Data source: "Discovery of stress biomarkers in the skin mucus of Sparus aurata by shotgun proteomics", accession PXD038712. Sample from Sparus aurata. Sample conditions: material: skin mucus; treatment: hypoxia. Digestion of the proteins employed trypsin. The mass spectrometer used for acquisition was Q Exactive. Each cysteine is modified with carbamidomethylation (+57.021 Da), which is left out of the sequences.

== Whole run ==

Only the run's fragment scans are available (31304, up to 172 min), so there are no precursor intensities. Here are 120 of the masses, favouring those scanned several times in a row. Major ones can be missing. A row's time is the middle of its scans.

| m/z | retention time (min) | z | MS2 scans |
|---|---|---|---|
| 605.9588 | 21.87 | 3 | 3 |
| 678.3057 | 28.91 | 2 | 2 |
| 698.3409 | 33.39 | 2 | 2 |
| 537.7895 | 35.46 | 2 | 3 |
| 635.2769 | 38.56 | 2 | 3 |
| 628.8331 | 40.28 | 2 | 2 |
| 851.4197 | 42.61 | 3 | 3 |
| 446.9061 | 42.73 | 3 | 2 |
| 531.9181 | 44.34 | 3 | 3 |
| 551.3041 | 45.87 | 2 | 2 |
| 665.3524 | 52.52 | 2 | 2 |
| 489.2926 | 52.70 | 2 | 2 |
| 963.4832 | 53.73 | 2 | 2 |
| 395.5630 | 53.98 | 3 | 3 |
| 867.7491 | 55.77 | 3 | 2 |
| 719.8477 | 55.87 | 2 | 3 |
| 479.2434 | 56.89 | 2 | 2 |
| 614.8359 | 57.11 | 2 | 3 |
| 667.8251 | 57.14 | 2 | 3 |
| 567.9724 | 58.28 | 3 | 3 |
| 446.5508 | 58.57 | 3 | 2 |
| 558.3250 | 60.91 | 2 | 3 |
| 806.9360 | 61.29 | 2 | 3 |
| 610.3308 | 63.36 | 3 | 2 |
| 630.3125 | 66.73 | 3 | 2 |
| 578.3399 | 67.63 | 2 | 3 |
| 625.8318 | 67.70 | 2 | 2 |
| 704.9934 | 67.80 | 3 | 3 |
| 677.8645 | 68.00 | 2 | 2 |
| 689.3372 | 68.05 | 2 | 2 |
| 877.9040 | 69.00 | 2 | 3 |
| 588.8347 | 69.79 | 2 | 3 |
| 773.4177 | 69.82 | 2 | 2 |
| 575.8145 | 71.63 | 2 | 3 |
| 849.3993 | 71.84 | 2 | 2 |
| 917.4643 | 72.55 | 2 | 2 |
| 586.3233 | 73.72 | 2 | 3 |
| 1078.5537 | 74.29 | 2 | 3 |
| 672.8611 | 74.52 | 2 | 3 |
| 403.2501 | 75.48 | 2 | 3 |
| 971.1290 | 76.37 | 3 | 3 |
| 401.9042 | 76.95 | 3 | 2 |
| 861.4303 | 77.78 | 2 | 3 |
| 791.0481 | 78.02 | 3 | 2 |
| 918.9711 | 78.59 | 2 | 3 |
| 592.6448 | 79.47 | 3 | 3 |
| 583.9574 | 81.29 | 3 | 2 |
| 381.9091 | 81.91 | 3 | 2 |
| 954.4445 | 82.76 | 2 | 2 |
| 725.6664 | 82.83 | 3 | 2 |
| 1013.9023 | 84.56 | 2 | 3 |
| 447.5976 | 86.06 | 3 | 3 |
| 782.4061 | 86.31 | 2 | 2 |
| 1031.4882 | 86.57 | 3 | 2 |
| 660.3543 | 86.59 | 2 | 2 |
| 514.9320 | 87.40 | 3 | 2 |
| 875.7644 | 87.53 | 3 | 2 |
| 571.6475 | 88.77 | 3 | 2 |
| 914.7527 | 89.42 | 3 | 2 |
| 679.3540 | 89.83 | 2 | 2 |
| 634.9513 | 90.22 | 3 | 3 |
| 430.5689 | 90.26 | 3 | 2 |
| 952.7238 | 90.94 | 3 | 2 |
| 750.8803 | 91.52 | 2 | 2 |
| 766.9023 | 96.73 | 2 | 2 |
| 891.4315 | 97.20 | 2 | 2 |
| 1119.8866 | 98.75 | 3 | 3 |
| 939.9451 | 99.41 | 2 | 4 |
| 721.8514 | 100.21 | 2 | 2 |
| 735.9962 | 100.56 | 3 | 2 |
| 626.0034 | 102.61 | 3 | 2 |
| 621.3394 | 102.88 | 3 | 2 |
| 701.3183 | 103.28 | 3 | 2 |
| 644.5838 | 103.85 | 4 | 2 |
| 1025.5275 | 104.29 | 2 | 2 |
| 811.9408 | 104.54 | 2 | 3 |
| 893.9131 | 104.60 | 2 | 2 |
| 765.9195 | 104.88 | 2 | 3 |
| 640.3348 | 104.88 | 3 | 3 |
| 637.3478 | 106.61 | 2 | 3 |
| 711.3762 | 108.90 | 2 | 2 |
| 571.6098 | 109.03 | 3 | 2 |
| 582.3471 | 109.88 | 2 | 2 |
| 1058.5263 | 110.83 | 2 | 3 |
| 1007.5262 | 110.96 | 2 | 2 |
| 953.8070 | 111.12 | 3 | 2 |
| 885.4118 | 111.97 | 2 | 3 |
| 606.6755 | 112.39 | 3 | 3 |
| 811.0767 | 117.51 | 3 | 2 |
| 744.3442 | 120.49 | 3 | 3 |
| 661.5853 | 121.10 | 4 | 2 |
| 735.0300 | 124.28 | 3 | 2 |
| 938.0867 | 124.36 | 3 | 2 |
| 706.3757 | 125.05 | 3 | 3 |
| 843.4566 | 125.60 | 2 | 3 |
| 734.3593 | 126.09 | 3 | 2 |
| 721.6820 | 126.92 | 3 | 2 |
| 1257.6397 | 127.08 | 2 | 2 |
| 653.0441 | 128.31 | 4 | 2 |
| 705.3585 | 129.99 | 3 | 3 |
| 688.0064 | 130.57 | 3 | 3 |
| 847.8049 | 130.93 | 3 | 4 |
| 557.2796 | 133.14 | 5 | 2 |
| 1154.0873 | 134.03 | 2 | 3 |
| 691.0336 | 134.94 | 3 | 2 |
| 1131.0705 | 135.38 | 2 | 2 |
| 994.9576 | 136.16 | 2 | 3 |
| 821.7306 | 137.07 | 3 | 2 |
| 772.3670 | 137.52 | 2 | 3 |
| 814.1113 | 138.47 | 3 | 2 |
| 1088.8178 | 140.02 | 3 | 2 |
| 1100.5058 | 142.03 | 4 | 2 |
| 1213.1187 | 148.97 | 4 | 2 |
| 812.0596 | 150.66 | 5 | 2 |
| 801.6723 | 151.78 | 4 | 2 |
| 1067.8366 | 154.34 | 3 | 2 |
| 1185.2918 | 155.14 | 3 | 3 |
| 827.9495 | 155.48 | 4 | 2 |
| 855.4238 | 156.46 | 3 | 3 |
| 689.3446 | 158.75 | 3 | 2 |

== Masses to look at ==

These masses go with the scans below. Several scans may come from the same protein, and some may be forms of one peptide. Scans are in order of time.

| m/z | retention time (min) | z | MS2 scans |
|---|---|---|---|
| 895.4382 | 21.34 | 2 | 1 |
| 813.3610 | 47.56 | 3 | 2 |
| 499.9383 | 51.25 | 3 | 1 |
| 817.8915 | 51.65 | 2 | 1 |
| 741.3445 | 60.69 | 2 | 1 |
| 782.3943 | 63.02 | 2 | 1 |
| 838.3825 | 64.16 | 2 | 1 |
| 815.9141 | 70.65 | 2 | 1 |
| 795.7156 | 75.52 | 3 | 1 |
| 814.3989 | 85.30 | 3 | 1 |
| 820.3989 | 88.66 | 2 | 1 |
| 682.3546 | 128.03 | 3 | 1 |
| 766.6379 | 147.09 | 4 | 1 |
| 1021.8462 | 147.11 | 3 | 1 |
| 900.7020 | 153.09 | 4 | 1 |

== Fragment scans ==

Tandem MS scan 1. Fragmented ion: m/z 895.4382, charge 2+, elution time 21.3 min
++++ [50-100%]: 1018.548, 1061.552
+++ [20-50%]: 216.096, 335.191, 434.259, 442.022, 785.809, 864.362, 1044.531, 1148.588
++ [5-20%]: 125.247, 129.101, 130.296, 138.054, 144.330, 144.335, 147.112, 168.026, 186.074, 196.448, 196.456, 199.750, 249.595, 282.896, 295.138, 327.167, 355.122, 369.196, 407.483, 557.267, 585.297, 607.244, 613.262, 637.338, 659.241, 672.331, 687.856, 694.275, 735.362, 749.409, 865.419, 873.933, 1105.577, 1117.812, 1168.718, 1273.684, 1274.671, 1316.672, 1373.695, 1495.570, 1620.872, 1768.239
Fragment matches:
129.101 y1-H2O
147.112 y1
216.096 b2
335.191 y3
434.259 y4
735.362 y15-H2O++
749.409 y7
1044.531 y10-NH3
1061.552 y10
1148.588 y11
1316.672 y13
1373.695 y14
Best match: TNSNGPASPSQSAR[Deamidated]VSTK [90%]

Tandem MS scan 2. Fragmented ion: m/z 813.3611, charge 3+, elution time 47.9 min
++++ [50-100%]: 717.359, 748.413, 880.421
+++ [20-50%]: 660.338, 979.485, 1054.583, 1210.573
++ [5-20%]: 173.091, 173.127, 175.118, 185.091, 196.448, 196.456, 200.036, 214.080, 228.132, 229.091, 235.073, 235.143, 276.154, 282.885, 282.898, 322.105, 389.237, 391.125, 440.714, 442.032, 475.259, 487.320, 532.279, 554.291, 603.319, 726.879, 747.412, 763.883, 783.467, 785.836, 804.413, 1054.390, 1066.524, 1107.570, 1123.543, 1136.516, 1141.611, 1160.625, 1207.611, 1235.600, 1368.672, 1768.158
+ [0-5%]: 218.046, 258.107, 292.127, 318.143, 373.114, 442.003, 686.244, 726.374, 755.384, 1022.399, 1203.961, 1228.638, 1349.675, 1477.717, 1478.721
Fragment matches: no assignments
Best match: no peptide assigned

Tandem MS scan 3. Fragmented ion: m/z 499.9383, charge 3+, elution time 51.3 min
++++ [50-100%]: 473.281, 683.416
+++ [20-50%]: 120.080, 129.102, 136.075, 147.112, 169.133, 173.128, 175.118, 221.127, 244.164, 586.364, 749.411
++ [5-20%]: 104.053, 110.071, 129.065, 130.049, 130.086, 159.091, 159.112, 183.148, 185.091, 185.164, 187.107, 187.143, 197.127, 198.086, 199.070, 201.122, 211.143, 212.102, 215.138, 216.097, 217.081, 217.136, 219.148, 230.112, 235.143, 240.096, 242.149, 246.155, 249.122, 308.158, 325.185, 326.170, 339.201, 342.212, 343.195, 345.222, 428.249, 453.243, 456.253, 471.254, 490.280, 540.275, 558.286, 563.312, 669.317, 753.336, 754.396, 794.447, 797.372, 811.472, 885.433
Fragment matches:
175.118 y1
212.102 b2-H2O
230.112 b2
246.155 y2
325.185 b3-H2O
326.170 b3-NH3
339.201 int(QPL)
342.212 y6++
343.195 b3
345.222 y3
453.243 b4-H2O
456.253 y4-NH3
471.254 b4
473.281 y4
540.275 b5-H2O
558.286 b5
586.364 y5
669.317 b6-H2O
683.416 y6
794.447 y7-NH3
797.372 b7-H2O
811.472 y7
Best match: QTLQSEQPLQVAR [99%]

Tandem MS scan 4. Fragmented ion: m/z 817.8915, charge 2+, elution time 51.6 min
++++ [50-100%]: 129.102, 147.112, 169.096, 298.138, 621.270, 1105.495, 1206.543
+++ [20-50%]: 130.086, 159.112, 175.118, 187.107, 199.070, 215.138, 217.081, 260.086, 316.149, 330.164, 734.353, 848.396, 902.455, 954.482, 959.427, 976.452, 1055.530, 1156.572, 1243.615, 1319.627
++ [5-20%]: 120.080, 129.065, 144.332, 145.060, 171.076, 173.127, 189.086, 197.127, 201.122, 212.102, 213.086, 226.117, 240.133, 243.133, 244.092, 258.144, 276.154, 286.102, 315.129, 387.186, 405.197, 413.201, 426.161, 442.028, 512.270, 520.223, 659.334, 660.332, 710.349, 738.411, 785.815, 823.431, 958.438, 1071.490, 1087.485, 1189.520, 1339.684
Fragment matches:
129.102 y1-H2O
130.086 y1-NH3
147.112 y1
159.112 a2
169.096 b2-H2O
187.107 b2
189.086 int(SE-CO)
197.127 int(LT-H2O)
199.070 int(SE-H2O)
215.138 int(LT)
217.081 int(SE)
243.133 int(EL)
258.144 y2-H2O
276.154 y2
298.138 b3-H2O
316.149 b3
330.164 int(SEL)
387.186 y3-H2O
405.197 y3
512.270 b5-H2O
520.223 y4
621.270 y5
734.353 y6
848.396 y7
958.438 y8-H2O
959.427 y8-NH3
976.452 y8
1087.485 y9-H2O
1105.495 y9
1189.520 y10-NH3
1206.543 y10
1319.627 y11
Best match: VSELTEQNITDEEK [99%]

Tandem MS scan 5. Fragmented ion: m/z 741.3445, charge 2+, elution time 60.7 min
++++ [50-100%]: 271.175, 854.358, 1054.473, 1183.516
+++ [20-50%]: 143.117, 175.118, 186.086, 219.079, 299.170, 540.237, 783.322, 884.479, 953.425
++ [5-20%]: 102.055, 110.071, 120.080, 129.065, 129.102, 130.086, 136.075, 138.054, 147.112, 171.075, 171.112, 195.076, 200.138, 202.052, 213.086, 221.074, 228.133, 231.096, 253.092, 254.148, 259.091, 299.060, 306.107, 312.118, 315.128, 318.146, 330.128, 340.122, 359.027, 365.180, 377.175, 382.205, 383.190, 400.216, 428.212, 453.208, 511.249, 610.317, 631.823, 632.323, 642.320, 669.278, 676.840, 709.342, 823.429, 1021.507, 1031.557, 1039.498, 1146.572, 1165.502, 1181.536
Fragment matches:
102.055 imm. E
129.065 b2
136.075 imm. Y
143.117 int(GI-CO)
171.112 int(GI)
175.118 y1
186.086 b3
213.086 int(ET-H2O)
228.133 int(GGI)
231.096 int(ET)
271.175 a4
299.170 b4
315.128 int(ANE)
377.175 y3
400.216 a5
428.212 b5
511.249 b6-H2O
540.237 y4
610.317 b7-H2O
669.278 y5
783.322 y6
854.358 y7
953.425 y8
1054.473 y9
1165.502 y10-H2O
1183.516 y10
Best match: AGGIETVANEYSDR [99%]

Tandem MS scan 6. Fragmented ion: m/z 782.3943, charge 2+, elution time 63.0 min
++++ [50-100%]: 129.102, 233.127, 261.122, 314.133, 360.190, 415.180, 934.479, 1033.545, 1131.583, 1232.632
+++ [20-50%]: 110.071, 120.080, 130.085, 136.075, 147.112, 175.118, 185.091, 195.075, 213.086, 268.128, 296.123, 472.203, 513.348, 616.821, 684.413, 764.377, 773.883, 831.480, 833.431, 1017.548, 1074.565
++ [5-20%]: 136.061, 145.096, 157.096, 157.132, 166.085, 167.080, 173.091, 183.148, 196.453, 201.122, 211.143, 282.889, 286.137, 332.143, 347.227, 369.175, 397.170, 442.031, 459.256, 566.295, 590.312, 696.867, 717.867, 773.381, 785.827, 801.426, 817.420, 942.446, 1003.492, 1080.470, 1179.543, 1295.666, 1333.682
Fragment matches:
120.080 imm. F
129.102 y1-H2O
130.085 y1-NH3
147.112 y1
183.148 int(PL-CO)
211.143 int(PL)
213.086 b2-H2O
314.133 b3-H2O
332.143 b3
415.180 b4-H2O
472.203 b5-H2O
513.348 y4
566.295 y11++
616.821 y12++
684.413 y6
717.867 y14++
773.381 prec-H2O++
773.883 prec-H2O++ isotope
831.480 y7
1017.548 y9
1074.565 y10
1131.583 y11
1232.632 y12
1333.682 y13
Best match: [Acetyl]-STTTGGGEFGNPLRK [99%]

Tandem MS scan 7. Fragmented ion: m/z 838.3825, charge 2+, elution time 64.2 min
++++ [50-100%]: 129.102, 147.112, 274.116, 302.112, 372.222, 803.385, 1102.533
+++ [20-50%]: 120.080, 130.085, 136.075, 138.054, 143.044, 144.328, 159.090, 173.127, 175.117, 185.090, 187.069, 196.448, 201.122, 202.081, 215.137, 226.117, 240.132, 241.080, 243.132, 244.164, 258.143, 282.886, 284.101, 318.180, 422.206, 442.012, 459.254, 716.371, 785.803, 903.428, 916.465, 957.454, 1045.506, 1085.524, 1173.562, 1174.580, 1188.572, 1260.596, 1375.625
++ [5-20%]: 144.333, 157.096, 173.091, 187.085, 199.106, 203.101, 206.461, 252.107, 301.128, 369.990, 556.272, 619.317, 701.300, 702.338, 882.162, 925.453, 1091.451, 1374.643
Fragment matches:
129.102 y1-H2O
130.085 y1-NH3
147.112 y1
157.096 int(SP-CO)
159.090 imm. W
185.090 int(SP)
187.069 int(GE)
202.081 int(NS)
215.137 int(LT)
226.117 int(PQ)
243.132 int(EL)
258.143 y2-NH3
274.116 a2
284.101 b2-H2O
301.128 int(WN)
302.112 b2
372.222 y3
459.254 y4
556.272 y5-NH3
702.338 y6
803.385 y7
916.465 y8
1045.506 y9
1102.533 y10
1173.562 y11
1260.596 y12
1374.643 y13
Best match: DWNSAGELTENSPQK [99%]

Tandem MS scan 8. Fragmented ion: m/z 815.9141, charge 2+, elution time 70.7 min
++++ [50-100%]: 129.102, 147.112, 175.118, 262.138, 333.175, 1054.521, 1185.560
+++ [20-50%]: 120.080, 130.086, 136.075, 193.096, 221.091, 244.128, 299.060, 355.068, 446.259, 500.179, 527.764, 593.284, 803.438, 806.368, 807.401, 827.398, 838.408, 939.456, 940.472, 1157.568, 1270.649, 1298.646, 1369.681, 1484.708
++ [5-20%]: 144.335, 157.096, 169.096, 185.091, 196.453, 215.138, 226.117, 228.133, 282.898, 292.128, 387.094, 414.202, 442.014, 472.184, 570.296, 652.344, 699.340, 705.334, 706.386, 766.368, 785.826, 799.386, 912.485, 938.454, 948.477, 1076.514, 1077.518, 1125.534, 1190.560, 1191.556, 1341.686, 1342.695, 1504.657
Fragment matches:
129.102 y1-H2O
130.086 y1-NH3
147.112 y1
228.133 int(LN)
244.128 y2-H2O
262.138 y2
333.175 y3
414.202 b7++
446.259 y4
527.764 b9++
570.296 b5
593.284 b10++
699.340 b6
807.401 prec-NH3++
827.398 b7
912.485 a8
940.472 b8
1054.521 b9
1157.568 a10
1185.560 b10
1190.560 y10
1191.556 y10 isotope
1270.649 a11
1298.646 b11
1341.686 a12
1342.695 a12 isotope
1369.681 b12
1484.708 b13
Best match: RGLNEEQLNMLADK [99%]

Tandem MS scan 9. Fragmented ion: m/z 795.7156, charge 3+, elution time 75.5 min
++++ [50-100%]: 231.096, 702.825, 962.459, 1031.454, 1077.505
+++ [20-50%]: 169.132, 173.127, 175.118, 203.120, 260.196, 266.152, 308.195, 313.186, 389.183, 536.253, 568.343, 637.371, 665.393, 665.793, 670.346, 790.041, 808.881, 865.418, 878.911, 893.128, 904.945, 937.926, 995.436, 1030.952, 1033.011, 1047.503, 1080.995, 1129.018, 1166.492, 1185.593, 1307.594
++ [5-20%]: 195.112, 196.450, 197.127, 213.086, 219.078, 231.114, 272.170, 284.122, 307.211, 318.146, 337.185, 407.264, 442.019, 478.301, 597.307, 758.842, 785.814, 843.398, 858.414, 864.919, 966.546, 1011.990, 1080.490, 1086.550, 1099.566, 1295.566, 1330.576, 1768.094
Fragment matches:
175.118 y1
266.152 y4++
307.211 b3-H2O
308.195 b3-NH3
665.793 y10++
758.842 y12++
790.041 prec-NH3+++
937.926 y15++
995.436 y16++
1030.952 y17++
1031.454 y17++ isotope
1080.490 y18++
1080.995 y18++ isotope
1129.018 y19++
1330.576 y10
Best match: KPVADCVVSVPCYYTDAERR [90%]

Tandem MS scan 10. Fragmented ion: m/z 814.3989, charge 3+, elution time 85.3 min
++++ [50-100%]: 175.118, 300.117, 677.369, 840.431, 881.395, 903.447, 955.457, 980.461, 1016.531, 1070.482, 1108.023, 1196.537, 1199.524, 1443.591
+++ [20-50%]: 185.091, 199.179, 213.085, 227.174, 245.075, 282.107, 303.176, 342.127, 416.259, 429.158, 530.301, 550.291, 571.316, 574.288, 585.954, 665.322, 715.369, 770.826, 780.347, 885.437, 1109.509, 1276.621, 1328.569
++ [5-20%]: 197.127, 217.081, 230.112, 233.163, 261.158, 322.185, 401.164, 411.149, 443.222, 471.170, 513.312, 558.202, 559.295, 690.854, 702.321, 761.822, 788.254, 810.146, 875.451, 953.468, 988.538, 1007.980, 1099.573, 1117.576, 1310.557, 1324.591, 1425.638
Fragment matches:
175.118 y1
322.185 y2
443.222 b9-H2O++
513.312 b5
550.291 y4
559.295 b11++
665.322 y5
715.369 b7
780.347 y6
875.451 a9
881.395 y7
885.437 b9-H2O
903.447 b9
980.461 y8
988.538 a10
1016.531 b10
1099.573 b11-H2O
1109.509 y9
1117.576 b11
1196.537 y10
1324.591 y11
1425.638 y12
Best match: RVSVASDSTLTQSEVTDDEVFR [99%]

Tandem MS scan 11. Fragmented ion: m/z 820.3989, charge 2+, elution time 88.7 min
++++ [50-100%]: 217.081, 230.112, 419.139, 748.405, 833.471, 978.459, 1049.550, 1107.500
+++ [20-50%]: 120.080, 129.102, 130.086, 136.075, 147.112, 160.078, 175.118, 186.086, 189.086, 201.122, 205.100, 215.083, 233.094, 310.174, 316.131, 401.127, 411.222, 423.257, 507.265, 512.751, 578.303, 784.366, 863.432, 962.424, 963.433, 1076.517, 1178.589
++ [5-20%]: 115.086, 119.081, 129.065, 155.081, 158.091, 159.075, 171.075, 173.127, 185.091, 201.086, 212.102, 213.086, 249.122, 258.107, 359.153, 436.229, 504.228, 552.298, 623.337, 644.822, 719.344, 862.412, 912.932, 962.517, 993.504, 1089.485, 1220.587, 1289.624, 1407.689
Fragment matches:
129.102 y1-H2O
130.086 y1-NH3
136.075 imm. Y
147.112 y1
205.100 a2
215.083 b2-H2O
233.094 b2
310.174 y2
316.131 b3-H2O
359.153 int(TQE)
411.222 int(EPLA)
423.257 y3
552.298 y4
623.337 y5
644.822 y11-H2O++
833.471 y7
962.517 y8
1049.550 y9
1178.589 y10
1289.624 y11-NH3
1407.689 y12
Best match: MTTQESEPLAELYK [99%]

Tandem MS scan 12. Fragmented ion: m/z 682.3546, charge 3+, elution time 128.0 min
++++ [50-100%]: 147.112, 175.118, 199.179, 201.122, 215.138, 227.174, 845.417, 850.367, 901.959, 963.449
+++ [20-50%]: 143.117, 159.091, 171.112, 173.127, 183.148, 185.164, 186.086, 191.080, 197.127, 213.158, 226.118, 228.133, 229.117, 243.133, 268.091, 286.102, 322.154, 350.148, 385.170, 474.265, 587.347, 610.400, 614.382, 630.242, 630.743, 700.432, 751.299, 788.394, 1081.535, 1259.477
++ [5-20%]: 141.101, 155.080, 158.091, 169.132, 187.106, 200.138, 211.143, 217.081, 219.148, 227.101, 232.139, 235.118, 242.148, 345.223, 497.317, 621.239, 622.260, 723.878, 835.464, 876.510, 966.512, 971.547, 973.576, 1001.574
Fragment matches:
158.091 y1-NH3
175.118 y1
215.138 a2
243.133 b2
345.223 y3
474.265 y4
587.347 y5
700.432 y6
723.878 y12++
788.394 y13++
845.417 y14++
901.959 y15++
1001.574 y9
Best match: EILNEERCPGFLLEAVR [99%]

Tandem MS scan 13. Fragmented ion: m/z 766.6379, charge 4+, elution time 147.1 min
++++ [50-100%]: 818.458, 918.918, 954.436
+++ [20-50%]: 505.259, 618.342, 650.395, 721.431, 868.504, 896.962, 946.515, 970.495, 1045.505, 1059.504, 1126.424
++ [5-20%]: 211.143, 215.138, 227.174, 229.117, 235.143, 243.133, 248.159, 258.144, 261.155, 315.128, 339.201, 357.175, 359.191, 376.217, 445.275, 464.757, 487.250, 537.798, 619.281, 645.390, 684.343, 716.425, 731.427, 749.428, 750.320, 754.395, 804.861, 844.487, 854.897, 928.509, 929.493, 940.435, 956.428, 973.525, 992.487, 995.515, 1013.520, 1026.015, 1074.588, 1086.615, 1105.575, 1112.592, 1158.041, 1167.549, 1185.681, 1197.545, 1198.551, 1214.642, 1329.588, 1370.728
Fragment matches:
211.143 int(PL)
215.138 int(LE-CO)
227.174 int(LL)
229.117 int(VE)
243.133 int(LE)
248.159 y2
339.201 int(PLQ)
359.191 y3-NH3
376.217 y3
464.757 y8-H2O++
487.250 y4-H2O
505.259 y4
618.342 y5
619.281 b5
731.427 y6
750.320 b6
804.861 b13++
818.458 y7
918.918 b15++
928.509 y8-H2O
929.493 y8-NH3
946.515 y8
954.436 b16++
1059.504 b18++
1126.424 b9
1158.041 b20-H2O++
Best match: GRFEEMCTDVLNRVEAPLQSLLEQTK [99%]

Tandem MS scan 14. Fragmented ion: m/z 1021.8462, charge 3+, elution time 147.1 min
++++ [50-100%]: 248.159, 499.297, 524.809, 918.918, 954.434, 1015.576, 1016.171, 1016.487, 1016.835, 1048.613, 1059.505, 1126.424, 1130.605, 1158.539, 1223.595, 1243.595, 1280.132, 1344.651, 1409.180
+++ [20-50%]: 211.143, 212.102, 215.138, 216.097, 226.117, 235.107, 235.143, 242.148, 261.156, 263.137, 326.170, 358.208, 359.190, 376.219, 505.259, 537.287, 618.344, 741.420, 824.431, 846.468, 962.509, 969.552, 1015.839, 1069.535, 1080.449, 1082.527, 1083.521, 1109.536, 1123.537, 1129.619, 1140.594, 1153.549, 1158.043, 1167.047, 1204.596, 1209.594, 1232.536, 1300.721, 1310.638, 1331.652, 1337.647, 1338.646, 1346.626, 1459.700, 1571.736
The same neutral mass as scan 13, in a different charge state and at about the same time. The peaks in common include scan 13's b9, b15++, b16++, b18++, y2, y3, y4 and y5.
Fragment matches:
248.159 y2
358.208 y3-H2O
359.190 y3-NH3
376.219 y3
505.259 y4
618.344 y5
918.918 b15++
954.434 b16++
969.552 y17++
1015.839 prec-H2O+++
1016.171 prec-NH3+++
1059.505 b18++
1123.537 b19++
1126.424 b9
1158.043 b20-H2O++
1158.539 b20-NH3++
1167.047 b20++
1223.595 b21++
1280.132 b22++
1344.651 b23++
Best match: GRFEEMCTDVLNRVEAPLQSLLEQTK [90%]

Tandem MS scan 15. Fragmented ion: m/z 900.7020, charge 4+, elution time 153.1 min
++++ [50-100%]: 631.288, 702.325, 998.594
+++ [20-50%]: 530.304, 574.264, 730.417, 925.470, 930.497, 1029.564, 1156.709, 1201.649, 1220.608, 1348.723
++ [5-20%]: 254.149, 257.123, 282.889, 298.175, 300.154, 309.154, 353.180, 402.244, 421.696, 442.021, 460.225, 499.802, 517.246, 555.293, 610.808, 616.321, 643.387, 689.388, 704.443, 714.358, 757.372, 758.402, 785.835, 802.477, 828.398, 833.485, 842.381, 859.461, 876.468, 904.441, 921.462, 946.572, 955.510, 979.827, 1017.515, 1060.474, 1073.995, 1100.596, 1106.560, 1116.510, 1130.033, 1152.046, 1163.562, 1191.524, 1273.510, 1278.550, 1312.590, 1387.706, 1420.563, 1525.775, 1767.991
Fragment matches:
257.123 b2
300.154 int(VAE)
309.154 int(PPN)
353.180 b3-NH3
402.244 y3
530.304 y4
643.387 y5
714.358 b6
730.417 y6
828.398 b8
859.461 y7
930.497 y8
1029.564 y9
1100.596 y10
1201.649 y11
1348.723 y12
Best match: QQIACIGGPPNACVDQLQNWFTAVAESLQQVR selected as M+1 [70%] / QQIACIGGPPN[Deamidated]ACVDQLQNWFTAVAESLQQVR [10%]
Either deamidation, or the instrument picked a heavier isotope.

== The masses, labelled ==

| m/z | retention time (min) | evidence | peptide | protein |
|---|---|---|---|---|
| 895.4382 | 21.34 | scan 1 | TNSNGPASPSQSAR[Deamidated]VSTK | rilp |
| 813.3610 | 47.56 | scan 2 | unknown | - |
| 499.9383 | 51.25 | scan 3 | QTLQSEQPLQVAR | PSMC2 |
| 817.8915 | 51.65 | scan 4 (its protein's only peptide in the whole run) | VSELTEQNITDEEK | CLEC16A (rests on one peptide) |
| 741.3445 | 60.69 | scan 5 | AGGIETVANEYSDR | HSPA4 |
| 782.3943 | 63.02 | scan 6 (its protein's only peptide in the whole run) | [Acetyl]-STTTGGGEFGNPLRK | rab41 (rests on one peptide) |
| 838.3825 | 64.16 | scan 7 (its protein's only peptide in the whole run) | DWNSAGELTENSPQK | fhdc4 (rests on one peptide) |
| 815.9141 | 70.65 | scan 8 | RGLNEEQLNMLADK | STAT1 |
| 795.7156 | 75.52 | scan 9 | KPVADCVVSVPCYYTDAERR | HSPA4 |
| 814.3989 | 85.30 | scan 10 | RVSVASDSTLTQSEVTDDEVFR | D-arabinitol 2-dehydrogenase [ribulose-forming] (A0A671XCN7) |
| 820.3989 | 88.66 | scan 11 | MTTQESEPLAELYK | D-arabinitol 2-dehydrogenase [ribulose-forming] (A0A671XCN7) |
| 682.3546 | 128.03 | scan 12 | EILNEERCPGFLLEAVR | rilp |
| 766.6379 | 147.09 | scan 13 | GRFEEMCTDVLNRVEAPLQSLLEQTK | HSPA4 |
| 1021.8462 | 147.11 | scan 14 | GRFEEMCTDVLNRVEAPLQSLLEQTK | HSPA4 |
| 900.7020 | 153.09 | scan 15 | QQIACIGGPPNACVDQLQNWFTAVAESLQQVR selected as M+1 (uncertain) | STAT1, if the peptide is right |

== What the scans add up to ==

- Scans 1 and 12: 2 peptides of RILP-like protein 2 (rilp, A0A671XL02). These scans cover residues 252-269 and 315-331 of its 430 residues.
- Scans 5, 9, 13 and 14: 3 peptides of Heat shock protein 4b (HSPA4, A0A671WZR4). These scans cover residues 20-33, 135-154 and 304-329 of its 849 residues.
- Scans 10 and 11: 2 peptides of D-arabinitol 2-dehydrogenase [ribulose-forming] (zgc:113054, A0A671XCN7). These scans cover residues 56-69 and 270-291 of its 551 residues.